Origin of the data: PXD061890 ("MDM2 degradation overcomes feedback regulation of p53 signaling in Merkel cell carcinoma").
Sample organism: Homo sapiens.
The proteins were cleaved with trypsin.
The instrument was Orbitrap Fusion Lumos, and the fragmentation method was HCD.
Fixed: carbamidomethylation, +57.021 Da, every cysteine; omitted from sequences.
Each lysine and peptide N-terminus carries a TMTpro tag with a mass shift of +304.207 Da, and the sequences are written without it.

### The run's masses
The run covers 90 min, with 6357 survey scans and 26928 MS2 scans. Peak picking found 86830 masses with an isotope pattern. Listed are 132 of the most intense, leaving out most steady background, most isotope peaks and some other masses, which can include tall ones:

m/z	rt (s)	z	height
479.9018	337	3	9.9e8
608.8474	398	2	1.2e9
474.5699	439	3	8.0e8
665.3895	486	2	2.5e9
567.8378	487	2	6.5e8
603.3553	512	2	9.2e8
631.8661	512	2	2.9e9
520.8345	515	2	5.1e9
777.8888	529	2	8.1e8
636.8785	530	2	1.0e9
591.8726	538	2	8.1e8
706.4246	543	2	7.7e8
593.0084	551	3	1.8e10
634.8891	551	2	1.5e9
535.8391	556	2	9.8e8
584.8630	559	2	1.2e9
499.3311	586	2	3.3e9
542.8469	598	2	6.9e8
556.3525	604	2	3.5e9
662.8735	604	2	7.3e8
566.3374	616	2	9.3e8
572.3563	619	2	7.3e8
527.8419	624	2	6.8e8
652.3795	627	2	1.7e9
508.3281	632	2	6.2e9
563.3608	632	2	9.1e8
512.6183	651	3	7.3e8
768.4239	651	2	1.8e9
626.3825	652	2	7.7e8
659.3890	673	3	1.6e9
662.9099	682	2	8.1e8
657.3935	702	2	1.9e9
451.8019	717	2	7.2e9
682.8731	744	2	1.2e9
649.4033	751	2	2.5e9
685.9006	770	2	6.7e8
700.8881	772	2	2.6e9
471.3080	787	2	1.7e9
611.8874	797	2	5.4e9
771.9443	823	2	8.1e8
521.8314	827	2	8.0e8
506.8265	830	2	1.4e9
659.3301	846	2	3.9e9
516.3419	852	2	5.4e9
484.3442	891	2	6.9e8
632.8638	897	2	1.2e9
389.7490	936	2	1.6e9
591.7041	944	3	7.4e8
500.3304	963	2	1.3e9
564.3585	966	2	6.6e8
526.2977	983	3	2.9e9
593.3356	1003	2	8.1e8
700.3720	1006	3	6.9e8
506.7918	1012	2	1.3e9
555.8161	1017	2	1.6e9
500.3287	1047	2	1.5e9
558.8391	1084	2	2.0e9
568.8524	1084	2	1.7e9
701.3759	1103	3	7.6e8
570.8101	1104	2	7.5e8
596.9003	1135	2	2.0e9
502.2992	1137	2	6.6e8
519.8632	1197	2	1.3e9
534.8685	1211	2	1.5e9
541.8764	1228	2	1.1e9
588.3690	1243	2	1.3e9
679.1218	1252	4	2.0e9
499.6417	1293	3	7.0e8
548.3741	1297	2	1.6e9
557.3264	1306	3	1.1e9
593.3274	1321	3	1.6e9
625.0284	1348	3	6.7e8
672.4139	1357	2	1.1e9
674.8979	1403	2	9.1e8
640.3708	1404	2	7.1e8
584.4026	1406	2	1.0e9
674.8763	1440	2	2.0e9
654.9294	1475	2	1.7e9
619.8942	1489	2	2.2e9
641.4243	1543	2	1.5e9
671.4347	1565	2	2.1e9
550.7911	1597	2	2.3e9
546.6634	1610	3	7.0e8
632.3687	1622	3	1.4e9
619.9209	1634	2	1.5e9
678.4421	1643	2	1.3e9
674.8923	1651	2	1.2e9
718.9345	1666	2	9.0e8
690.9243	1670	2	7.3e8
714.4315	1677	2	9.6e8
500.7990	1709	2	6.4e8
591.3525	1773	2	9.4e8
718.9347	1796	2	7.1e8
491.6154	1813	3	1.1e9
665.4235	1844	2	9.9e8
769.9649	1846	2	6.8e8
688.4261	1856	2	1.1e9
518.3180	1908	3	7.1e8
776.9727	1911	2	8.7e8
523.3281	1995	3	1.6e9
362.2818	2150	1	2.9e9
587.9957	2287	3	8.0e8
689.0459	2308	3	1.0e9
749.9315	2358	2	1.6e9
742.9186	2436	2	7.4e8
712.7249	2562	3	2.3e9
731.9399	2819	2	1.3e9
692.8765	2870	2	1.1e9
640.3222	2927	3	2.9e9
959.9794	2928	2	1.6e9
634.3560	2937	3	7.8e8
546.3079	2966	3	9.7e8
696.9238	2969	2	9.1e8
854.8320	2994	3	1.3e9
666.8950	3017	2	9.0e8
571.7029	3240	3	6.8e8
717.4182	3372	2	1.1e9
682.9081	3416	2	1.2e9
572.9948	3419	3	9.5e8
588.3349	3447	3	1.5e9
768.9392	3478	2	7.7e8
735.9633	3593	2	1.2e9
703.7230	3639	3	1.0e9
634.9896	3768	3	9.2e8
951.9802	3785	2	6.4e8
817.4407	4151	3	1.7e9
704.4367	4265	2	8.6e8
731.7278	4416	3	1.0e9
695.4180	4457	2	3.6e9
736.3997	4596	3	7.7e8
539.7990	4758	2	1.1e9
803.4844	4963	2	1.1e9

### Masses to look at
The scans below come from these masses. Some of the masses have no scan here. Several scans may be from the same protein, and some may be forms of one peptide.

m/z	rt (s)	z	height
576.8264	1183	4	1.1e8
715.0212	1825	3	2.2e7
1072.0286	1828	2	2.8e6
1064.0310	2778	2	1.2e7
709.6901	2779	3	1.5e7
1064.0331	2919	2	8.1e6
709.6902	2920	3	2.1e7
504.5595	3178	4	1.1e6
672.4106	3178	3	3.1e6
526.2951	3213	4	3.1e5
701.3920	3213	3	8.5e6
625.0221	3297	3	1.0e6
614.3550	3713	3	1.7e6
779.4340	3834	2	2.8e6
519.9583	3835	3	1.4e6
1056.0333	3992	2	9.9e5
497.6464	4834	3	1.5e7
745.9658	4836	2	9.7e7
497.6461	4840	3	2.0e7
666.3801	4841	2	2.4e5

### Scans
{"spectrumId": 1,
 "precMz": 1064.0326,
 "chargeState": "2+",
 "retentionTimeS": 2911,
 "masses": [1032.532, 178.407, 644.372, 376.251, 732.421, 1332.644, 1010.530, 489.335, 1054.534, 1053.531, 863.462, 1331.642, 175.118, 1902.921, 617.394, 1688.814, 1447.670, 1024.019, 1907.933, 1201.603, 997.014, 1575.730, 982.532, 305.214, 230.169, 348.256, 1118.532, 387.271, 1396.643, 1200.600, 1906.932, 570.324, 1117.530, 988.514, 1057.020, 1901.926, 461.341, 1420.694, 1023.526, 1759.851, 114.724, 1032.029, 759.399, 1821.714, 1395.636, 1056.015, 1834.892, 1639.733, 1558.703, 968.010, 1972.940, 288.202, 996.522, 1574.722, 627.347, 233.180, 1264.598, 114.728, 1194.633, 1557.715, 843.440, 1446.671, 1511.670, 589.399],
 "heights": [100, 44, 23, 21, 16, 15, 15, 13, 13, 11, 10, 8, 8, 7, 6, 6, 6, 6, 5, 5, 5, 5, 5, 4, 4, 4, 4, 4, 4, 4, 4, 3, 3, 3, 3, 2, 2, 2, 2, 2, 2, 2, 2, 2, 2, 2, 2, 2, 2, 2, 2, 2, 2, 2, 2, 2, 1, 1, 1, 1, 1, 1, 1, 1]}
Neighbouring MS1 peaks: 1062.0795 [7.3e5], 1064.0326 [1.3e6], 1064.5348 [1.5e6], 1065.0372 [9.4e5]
Top candidate: AIQDMFPNM(ox)DQEVIR [99%]
From: Toll-interacting protein (TOLLIP, Q9H0E2)
Fragment matches: y1 at 175.12; y2 at 288.20; y3 at 387.27; y5 at 644.37; y6 at 759.40; y9 at 1117.53; y10 at 1264.60; y11 at 1395.64; b1 at 376.25; b2 at 489.34; b3 at 617.39; b4 at 732.42; b5 at 863.46; b6 at 1010.53; y5-NH3 at 627.35; y9-CH4SO at 1053.53; y10-CH4SO at 1200.60; y11-CH4SO at 1331.64; y12-CH4SO at 1446.67; y13-CH4SO at 1574.72; a1 at 348.26; a2 at 461.34; a3 at 589.40; a6 at 982.53; p-CH4SO²⁺ at 1032.03; tag ion at 305.21; y9-CH4SO+i at 1054.53; y9+i at 1118.53; y10-CH4SO+i at 1201.60

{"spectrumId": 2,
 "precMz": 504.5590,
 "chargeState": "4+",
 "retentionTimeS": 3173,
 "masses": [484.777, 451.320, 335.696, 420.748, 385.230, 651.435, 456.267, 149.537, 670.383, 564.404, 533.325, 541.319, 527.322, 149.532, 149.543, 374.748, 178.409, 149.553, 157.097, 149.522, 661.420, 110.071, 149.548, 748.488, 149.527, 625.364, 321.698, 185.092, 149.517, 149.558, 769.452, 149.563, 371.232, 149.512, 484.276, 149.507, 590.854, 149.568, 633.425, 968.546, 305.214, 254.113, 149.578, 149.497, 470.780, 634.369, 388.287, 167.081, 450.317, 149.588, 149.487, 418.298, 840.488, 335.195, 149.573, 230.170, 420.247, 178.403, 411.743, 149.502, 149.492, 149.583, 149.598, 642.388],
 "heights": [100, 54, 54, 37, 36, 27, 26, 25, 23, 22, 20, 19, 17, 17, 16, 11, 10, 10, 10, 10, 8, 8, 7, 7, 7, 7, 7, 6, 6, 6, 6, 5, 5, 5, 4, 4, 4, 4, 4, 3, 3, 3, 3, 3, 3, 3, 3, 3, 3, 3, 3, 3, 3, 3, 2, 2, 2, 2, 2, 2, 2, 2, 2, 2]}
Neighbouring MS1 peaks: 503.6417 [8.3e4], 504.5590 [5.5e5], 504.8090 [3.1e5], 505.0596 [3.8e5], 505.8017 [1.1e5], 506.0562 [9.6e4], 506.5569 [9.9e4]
Top candidate: LN(deam)HVAAGLVSPSLK [99%]
From: Serine/arginine-rich splicing factor 11 (SRSF11, Q05519)
Fragment matches: y1 at 451.32; y2 at 564.40; y3 at 651.44; y4 at 748.49; y4²⁺ at 374.75; b1 at 418.30; b2 at 533.33; b3 at 670.38; b3²⁺ at 335.70; b4 at 769.45; b4²⁺ at 385.23; b5 at 840.49; b5²⁺ at 420.75; b6²⁺ at 456.27; b7 at 968.55; b7²⁺ at 484.78; b8²⁺ at 541.32; b9²⁺ at 590.85; b10²⁺ at 634.37; y3-H2O at 633.43; b5-H2O²⁺ at 411.74; b10-H2O²⁺ at 625.36; a3 at 642.39; int. SP-CO at 157.10; int. SP-H2O at 167.08; int. SP at 185.09; immonium H at 110.07; tag ion at 305.21

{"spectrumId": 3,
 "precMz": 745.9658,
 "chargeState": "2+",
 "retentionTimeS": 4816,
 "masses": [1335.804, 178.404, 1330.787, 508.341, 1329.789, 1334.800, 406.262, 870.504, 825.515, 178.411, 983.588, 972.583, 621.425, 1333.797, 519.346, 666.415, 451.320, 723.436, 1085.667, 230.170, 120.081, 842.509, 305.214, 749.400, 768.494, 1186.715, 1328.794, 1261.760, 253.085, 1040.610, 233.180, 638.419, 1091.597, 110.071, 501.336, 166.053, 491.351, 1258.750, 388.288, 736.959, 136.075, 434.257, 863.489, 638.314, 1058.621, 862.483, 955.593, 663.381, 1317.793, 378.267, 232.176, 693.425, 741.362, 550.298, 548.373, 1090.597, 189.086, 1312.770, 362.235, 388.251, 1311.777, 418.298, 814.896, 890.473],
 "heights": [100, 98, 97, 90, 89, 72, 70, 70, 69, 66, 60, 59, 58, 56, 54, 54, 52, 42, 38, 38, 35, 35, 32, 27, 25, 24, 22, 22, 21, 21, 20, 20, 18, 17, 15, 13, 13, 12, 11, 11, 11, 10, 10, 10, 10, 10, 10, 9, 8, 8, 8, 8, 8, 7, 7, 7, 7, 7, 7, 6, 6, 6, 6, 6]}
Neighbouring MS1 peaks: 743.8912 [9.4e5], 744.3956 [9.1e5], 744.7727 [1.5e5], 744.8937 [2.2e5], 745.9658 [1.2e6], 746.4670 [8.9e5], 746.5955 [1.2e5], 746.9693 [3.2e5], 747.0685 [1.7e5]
Top candidate: TLFGFLGK [99%]
From: Serine/arginine-rich splicing factor 11 (SRSF11, Q05519)
Fragment matches: y1 at 451.32; y2 at 508.34; y3 at 621.43; y4 at 768.49; y5 at 825.52; y6 at 972.58; y7 at 1085.67; b1 at 406.26; b2 at 519.35; b3 at 666.42; b4 at 723.44; b5 at 870.50; b6 at 983.59; b7 at 1040.61; b2-H2O at 501.34; a1 at 378.27; a2 at 491.35; a3 at 638.42; a5 at 842.51; a6 at 955.59; p-H2O²⁺ at 736.96; immonium F at 120.08; tag ion at 305.21

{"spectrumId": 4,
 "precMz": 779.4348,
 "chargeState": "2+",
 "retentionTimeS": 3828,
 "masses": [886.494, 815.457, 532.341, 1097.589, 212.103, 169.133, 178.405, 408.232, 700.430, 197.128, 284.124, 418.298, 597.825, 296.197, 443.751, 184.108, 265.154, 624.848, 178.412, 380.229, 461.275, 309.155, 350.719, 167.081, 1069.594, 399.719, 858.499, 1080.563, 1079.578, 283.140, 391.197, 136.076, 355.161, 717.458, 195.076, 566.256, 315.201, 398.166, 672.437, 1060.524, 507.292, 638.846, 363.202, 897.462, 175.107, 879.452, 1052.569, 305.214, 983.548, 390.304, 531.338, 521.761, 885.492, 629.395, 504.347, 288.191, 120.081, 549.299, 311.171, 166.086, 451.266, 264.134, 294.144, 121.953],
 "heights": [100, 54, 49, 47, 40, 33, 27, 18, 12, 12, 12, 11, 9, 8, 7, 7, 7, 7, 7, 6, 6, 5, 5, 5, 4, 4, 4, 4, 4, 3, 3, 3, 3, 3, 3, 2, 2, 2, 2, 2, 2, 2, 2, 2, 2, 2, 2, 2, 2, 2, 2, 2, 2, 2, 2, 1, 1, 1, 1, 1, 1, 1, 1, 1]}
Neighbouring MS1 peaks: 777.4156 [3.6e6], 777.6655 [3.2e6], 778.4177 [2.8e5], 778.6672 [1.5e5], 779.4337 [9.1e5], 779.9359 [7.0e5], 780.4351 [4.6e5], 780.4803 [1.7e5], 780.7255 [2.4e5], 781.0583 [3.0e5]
Top candidate: LNPADAPNPVVF [99%]
From: Metastasis-associated protein MTA2 (MTA2, O94776)
Fragment matches: y1 at 166.09; y2 at 265.15; y4 at 461.28; b1 at 418.30; b2 at 532.34; b3 at 629.40; b4 at 700.43; b5 at 815.46; b6 at 886.49; b7 at 983.55; b8 at 1097.59; b8-H2O at 1079.58; b8-NH3 at 1080.56; a1 at 390.30; a2 at 504.35; a4 at 672.44; a6 at 858.50; a8 at 1069.59; int. PV-CO at 169.13; int. NP-CO at 184.11; int. PV at 197.13; int. NP at 212.10; int. NPA at 283.14; int. PAD at 284.12; int. PVV at 296.20; int. PNP at 309.16; int. NPV at 311.17; int. PADA at 355.16; int. NPAD at 398.17; int. PNPVV at 507.29; int. PADAPN at 566.26; immonium F at 120.08; tag ion at 305.21

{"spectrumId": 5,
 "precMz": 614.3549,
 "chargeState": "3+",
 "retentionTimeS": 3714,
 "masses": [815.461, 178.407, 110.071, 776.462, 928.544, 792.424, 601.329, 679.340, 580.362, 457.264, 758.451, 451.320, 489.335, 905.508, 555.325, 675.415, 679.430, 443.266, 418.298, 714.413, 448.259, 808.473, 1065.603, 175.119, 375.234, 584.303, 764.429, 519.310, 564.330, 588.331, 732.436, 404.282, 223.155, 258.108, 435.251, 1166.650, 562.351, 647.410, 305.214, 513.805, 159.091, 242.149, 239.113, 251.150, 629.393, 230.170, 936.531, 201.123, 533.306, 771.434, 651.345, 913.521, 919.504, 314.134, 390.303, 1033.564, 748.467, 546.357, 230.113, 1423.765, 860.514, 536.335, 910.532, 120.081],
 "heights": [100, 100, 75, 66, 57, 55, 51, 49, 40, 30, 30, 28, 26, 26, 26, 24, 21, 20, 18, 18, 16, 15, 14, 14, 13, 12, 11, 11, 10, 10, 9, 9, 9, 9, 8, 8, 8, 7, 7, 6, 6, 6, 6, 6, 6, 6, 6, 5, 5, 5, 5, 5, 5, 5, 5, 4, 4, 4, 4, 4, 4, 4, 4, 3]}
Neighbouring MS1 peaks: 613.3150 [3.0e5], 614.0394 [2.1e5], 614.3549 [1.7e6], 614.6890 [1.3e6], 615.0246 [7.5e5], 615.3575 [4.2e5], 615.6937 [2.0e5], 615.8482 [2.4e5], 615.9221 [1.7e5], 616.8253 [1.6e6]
Top candidate: IAWTHITIPESLR [90%]
From: Toll-interacting protein (TOLLIP, Q9H0E2)
Fragment matches: y1 at 175.12; y3 at 375.23; y5 at 601.33; y6 at 714.41; y7 at 815.46; y8 at 928.54; y9 at 1065.60; y9²⁺ at 533.31; y10 at 1166.65; y12 at 1423.77; b1 at 418.30; b2 at 489.34; b3 at 675.42; b4 at 776.46; b5 at 913.52; b5²⁺ at 457.26; b6²⁺ at 513.81; b7²⁺ at 564.33; y5-NH3 at 584.30; y8-H2O at 910.53; b4-H2O at 758.45; b5-H2O²⁺ at 448.26; b7-H2O²⁺ at 555.33; a1 at 390.30; a4 at 748.47; int. SL at 201.12; int. HI-CO at 223.16; int. TH at 239.11; int. HI at 251.15; int. PES at 314.13; immonium H at 110.07; immonium W at 159.09; tag ion at 305.21

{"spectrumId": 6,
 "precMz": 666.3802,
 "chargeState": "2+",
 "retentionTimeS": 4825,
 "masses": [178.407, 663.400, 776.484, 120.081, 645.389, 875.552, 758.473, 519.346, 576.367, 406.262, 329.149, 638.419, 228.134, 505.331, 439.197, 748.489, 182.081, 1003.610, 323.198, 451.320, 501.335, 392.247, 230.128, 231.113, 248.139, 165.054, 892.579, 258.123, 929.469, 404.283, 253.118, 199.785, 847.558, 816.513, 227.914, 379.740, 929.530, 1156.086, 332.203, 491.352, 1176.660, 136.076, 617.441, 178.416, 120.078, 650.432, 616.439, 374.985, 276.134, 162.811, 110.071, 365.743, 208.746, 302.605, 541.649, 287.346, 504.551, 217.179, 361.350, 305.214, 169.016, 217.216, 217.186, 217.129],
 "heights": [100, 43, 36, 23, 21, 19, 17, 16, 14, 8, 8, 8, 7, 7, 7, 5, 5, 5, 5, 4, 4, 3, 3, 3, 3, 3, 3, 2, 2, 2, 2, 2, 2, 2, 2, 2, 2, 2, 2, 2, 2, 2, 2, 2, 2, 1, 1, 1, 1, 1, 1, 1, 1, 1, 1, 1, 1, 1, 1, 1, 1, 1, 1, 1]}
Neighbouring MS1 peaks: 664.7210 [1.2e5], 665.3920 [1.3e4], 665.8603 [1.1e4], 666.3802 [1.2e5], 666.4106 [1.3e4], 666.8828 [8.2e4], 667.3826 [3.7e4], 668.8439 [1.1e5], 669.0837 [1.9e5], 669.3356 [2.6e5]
Top candidate: SLASIVQFY [99%]
From: Metastasis-associated protein MTA2 (MTA2, O94776)
Fragment matches: y1 at 182.08; y2 at 329.15; b1 at 392.25; b2 at 505.33; b3 at 576.37; b4 at 663.40; b5 at 776.48; b6 at 875.55; b7 at 1003.61; y3-H2O at 439.20; b4-H2O at 645.39; b5-H2O at 758.47; a5 at 748.49; a6 at 847.56; int. VQ at 228.13; int. QF-CO at 248.14; int. QF at 276.13; immonium F at 120.08; immonium Y at 136.08; tag ion at 305.21

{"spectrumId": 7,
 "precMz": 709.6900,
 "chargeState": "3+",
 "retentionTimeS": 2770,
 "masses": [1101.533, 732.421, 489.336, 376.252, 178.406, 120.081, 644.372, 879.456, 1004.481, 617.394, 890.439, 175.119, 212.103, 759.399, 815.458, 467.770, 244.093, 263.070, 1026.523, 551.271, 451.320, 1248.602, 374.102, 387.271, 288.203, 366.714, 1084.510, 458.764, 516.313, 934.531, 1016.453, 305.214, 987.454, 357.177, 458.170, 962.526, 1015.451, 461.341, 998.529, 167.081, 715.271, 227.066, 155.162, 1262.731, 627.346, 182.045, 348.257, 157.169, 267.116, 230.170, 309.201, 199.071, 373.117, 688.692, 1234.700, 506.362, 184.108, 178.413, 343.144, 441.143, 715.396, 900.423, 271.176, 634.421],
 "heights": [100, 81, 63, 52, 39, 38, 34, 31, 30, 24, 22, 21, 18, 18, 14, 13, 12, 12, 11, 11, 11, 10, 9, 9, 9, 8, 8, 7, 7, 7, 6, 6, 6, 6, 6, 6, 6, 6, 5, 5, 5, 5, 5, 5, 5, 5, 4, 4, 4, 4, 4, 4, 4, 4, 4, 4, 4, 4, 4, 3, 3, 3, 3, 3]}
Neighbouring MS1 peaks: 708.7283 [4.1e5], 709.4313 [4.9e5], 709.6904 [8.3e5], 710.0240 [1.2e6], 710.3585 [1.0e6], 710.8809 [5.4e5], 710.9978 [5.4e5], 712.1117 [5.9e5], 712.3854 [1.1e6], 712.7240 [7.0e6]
The same neutral mass as scan 1, in a different charge state, but 2 min earlier. A modification may sit on another residue here, which would move the fragments between the two sites. Shared peaks include scan 1's b2, b3, b4, y1, y2, y3, y5 and y6.
Top candidate: AIQDM(ox)FPNMDQEVIR [99%]
From: Toll-interacting protein (TOLLIP, Q9H0E2)
Fragment matches: y1 at 175.12; y2 at 288.20; y3 at 387.27; y4 at 516.31; y5 at 644.37; y6 at 759.40; y7 at 890.44; y8 at 1004.48; y9 at 1101.53; y9²⁺ at 551.27; y10 at 1248.60; b1 at 376.25; b2 at 489.34; b3 at 617.39; b4 at 732.42; b5 at 879.46; b6 at 1026.52; y2-NH3 at 271.18; y5-NH3 at 627.35; y8-NH3 at 987.45; y9-NH3 at 1084.51; b4-NH3 at 715.40; b5-CH4SO at 815.46; b6-CH4SO at 962.53; a1 at 348.26; a2 at 461.34; a6 at 998.53; int. PN-CO at 184.11; int. PN at 212.10; int. QD at 244.09; int. DM(ox) at 263.07; int. PNM at 343.14; int. IQD at 357.18; int. PNMD at 458.17; int. PNMDQE at 715.27; immonium F at 120.08; tag ion at 305.21

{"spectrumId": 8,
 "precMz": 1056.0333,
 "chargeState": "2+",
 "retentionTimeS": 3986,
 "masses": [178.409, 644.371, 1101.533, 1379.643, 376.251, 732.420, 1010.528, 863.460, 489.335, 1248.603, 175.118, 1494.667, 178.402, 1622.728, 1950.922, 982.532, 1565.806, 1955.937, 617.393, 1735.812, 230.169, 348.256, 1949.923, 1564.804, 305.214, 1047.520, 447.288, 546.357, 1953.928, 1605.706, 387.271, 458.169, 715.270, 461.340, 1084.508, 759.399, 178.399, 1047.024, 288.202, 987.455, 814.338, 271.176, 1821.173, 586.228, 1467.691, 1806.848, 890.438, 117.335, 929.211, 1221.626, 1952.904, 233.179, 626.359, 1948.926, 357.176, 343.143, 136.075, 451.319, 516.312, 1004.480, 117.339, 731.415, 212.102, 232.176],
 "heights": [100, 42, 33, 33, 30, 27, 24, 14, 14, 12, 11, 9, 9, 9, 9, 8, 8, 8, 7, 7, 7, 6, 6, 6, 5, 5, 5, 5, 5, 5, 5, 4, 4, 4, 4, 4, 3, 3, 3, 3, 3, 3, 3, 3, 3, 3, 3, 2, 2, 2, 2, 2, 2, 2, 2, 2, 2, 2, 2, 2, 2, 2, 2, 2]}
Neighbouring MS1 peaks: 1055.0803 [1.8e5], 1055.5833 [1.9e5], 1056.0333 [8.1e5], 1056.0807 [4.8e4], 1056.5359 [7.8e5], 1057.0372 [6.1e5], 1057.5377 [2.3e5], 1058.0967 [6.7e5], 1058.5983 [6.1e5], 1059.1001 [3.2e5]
Compared with scan 7, the neutral mass is about 16.00 Da lighter. Recurring here: scan 7's y3, y4, y5, y6, y7, y8, y9 and y10. Moved by the same mass: that scan's b5 to 863.46, b6 to 1010.53.
Top candidate: AIQDMFPNMDQEVIR [99%]
From: Toll-interacting protein (TOLLIP, Q9H0E2)
Fragment matches: y1 at 175.12; y2 at 288.20; y3 at 387.27; y4 at 516.31; y5 at 644.37; y6 at 759.40; y7 at 890.44; y8 at 1004.48; y9 at 1101.53; y10 at 1248.60; y11 at 1379.64; y12 at 1494.67; y13 at 1622.73; y14 at 1735.81; b1 at 376.25; b2 at 489.34; b3 at 617.39; b4 at 732.42; b5 at 863.46; b6 at 1010.53; b8 at 1221.63; b10 at 1467.69; y2-NH3 at 271.18; y5-H2O at 626.36; y8-NH3 at 987.46; y9-NH3 at 1084.51; y13-NH3 at 1605.71; b13-NH3 at 1806.85; a1 at 348.26; a2 at 461.34; a6 at 982.53; p-H2O²⁺ at 1047.02; p-NH3²⁺ at 1047.52; int. PN at 212.10; int. PNM at 343.14; int. IQD at 357.18; int. PNMD at 458.17; int. PNMDQ at 586.23; int. PNMDQE at 715.27; tag ion at 305.21

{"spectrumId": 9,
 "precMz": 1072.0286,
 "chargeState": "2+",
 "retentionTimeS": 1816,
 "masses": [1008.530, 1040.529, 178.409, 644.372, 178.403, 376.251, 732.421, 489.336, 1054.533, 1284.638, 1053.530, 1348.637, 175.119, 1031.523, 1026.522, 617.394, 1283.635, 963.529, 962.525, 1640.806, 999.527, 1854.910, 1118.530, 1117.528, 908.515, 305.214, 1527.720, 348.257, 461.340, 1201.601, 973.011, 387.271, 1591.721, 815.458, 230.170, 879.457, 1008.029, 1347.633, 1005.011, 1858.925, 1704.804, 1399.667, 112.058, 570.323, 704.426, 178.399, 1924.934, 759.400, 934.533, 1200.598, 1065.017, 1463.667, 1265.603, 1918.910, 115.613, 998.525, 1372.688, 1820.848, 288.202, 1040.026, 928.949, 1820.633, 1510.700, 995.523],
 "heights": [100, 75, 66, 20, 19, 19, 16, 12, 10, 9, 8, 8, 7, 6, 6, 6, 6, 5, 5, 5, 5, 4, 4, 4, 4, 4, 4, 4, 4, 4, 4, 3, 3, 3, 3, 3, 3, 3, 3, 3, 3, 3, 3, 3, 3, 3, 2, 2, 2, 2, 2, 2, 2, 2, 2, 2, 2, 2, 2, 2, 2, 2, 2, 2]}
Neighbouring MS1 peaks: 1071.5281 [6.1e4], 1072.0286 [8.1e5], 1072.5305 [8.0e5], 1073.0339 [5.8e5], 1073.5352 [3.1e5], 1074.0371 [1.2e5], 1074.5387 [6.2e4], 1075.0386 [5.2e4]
Compared with scan 1, the neutral mass is about 15.99 Da heavier. Recurring here: that scan's b3, b4, y1, y2, y3, y5, y6 and y9. Moved by the same mass: that scan's b5 to 879.46, b6 to 1026.52.
Top candidate: AIQDM(ox)FPNM(ox)DQEVIR [99%]
From: Toll-interacting protein (TOLLIP, Q9H0E2)
Fragment matches: y1 at 175.12; y2 at 288.20; y3 at 387.27; y5 at 644.37; y6 at 759.40; y9 at 1117.53; b1 at 376.25; b2 at 489.34; b3 at 617.39; b4 at 732.42; b5 at 879.46; b6 at 1026.52; y9-CH4SO at 1053.53; y10-CH4SO at 1200.60; y11-CH4SO at 1347.63; b5-CH4SO at 815.46; b6-CH4SO at 962.53; a1 at 348.26; a2 at 461.34; a4 at 704.43; a6 at 998.53; p-CH4SO²⁺ at 1040.03; tag ion at 305.21; b6-CH4SO+i at 963.53; y9-CH4SO+i at 1054.53; y9+i at 1118.53

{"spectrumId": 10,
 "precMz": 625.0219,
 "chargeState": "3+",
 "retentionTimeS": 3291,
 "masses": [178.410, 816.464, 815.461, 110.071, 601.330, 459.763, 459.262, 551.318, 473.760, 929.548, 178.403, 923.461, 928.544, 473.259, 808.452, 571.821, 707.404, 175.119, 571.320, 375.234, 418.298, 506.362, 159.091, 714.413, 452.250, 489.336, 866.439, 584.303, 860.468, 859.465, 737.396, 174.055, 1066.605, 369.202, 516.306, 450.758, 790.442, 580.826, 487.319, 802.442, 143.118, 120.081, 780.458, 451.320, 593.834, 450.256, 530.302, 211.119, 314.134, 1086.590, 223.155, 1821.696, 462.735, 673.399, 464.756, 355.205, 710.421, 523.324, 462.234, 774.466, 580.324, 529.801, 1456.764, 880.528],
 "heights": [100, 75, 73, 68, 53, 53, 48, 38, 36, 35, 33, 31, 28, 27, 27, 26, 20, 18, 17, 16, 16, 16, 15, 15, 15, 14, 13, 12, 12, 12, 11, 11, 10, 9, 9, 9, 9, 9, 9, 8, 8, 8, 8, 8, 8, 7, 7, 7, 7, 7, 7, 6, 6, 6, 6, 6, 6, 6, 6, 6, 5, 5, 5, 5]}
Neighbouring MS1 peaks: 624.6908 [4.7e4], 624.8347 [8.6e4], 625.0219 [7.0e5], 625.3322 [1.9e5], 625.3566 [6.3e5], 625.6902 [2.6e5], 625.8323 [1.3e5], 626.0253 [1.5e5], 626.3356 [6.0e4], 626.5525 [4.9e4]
Against scan 5, the neutral mass is about 32.00 Da heavier. Shared peaks include that scan's b1, b2, y1, y3, y5, y6, y7 and y8. Shifted by that mass, divided by the ion's charge: scan 5's b3 to 707.40, b4 to 808.45, b5²⁺ to 473.26, b6²⁺ to 529.80, b7²⁺ to 580.32.
Top candidate: IAW(diox)THITIPESLR [90%]
From: Toll-interacting protein (TOLLIP, Q9H0E2)
Fragment matches: y1 at 175.12; y3 at 375.23; y5 at 601.33; y6 at 714.41; y7 at 815.46; y8 at 928.54; b1 at 418.30; b2 at 489.34; b3 at 707.40; b4 at 808.45; b5²⁺ at 473.26; b6²⁺ at 529.80; b7²⁺ at 580.32; y5-NH3 at 584.30; b4-H2O at 790.44; b7-H2O²⁺ at 571.32; a4 at 780.46; int. PES at 314.13; immonium H at 110.07; immonium W at 159.09; y7+i at 816.46

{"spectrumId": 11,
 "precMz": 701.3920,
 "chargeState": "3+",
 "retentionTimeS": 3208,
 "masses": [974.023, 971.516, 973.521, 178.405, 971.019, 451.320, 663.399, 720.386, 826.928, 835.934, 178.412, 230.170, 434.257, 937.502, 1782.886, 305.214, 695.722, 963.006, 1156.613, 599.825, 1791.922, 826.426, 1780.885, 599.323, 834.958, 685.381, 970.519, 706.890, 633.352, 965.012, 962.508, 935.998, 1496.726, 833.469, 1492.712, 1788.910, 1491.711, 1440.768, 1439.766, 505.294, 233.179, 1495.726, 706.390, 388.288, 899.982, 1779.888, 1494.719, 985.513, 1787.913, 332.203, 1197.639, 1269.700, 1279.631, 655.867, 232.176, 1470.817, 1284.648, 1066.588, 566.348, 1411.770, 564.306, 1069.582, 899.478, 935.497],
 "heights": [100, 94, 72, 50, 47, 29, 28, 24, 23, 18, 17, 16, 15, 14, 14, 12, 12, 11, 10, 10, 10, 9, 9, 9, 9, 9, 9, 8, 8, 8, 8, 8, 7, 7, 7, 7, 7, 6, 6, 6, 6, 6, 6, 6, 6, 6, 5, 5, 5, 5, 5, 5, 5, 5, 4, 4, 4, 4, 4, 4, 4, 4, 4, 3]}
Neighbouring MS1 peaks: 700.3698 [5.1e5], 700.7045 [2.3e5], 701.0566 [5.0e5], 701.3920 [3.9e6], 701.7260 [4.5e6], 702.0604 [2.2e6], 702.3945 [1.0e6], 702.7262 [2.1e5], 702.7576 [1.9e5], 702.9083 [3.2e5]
Top candidate: EAQSLISAAIEPDK + a sodium ion in place of a proton (+21.982 Da) (site open) [90%]
From: Serine/arginine-rich splicing factor 11 (SRSF11, Q05519)
Fragment matches: y1 at 451.32; y2 at 566.35; y3 at 663.40; y3²⁺ at 332.20; y7 at 1069.58; y8 at 1156.61; y9 at 1269.70; y13²⁺ at 834.96; b1 at 434.26; b2 at 505.29; b3 at 633.35; b4 at 720.39; b5 at 833.47; b11 at 1439.77; a11 at 1411.77; p-NH3³⁺ at 695.72; tag ion at 305.21; b11+i at 1440.77

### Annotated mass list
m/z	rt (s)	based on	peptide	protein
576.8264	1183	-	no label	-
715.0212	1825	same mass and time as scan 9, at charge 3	AIQDM(ox)FPNM(ox)DQEVIR	TOLLIP
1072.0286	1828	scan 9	AIQDM(ox)FPNM(ox)DQEVIR	TOLLIP
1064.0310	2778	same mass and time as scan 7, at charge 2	AIQDM(ox)FPNMDQEVIR	TOLLIP
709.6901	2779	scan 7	AIQDM(ox)FPNMDQEVIR	TOLLIP
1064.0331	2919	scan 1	AIQDMFPNM(ox)DQEVIR	TOLLIP
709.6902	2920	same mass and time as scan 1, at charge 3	AIQDMFPNM(ox)DQEVIR	TOLLIP
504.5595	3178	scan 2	LN(deam)HVAAGLVSPSLK	SRSF11
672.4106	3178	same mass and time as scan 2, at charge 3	LN(deam)HVAAGLVSPSLK	SRSF11
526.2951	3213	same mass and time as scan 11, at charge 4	EAQSLISAAIEPDK with a sodium ion in place of a proton (+21.982 Da); the site is not settled	SRSF11
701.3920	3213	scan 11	EAQSLISAAIEPDK plus a sodium ion in place of a proton (+21.982 Da), site not determined	SRSF11
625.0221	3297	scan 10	IAW(diox)THITIPESLR	TOLLIP
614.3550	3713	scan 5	IAWTHITIPESLR	TOLLIP
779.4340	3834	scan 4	LNPADAPNPVVF	MTA2
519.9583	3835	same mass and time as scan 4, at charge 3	LNPADAPNPVVF	MTA2
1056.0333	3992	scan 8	AIQDMFPNMDQEVIR	TOLLIP
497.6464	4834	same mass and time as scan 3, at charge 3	TLFGFLGK	SRSF11
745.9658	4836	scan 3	TLFGFLGK	SRSF11
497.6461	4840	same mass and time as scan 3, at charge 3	TLFGFLGK	SRSF11
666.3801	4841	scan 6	SLASIVQFY	MTA2

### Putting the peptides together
- Scans 1, 5, 7, 8, 9 and 10: 2 peptides of Toll-interacting protein (TOLLIP, Q9H0E2). These scans cover residues 131-143 and 236-250 of its 274 residues.
- Scans 2, 3 and 11: 3 peptides of Serine/arginine-rich splicing factor 11 (SRSF11, Q05519). These scans cover residues 51-58, 198-211 and 228-241 of its 484 residues.
- Scans 4 and 6: 2 peptides of Metastasis-associated protein MTA2 (MTA2, O94776). These scans cover residues 299-307 and 596-607 of its 668 residues.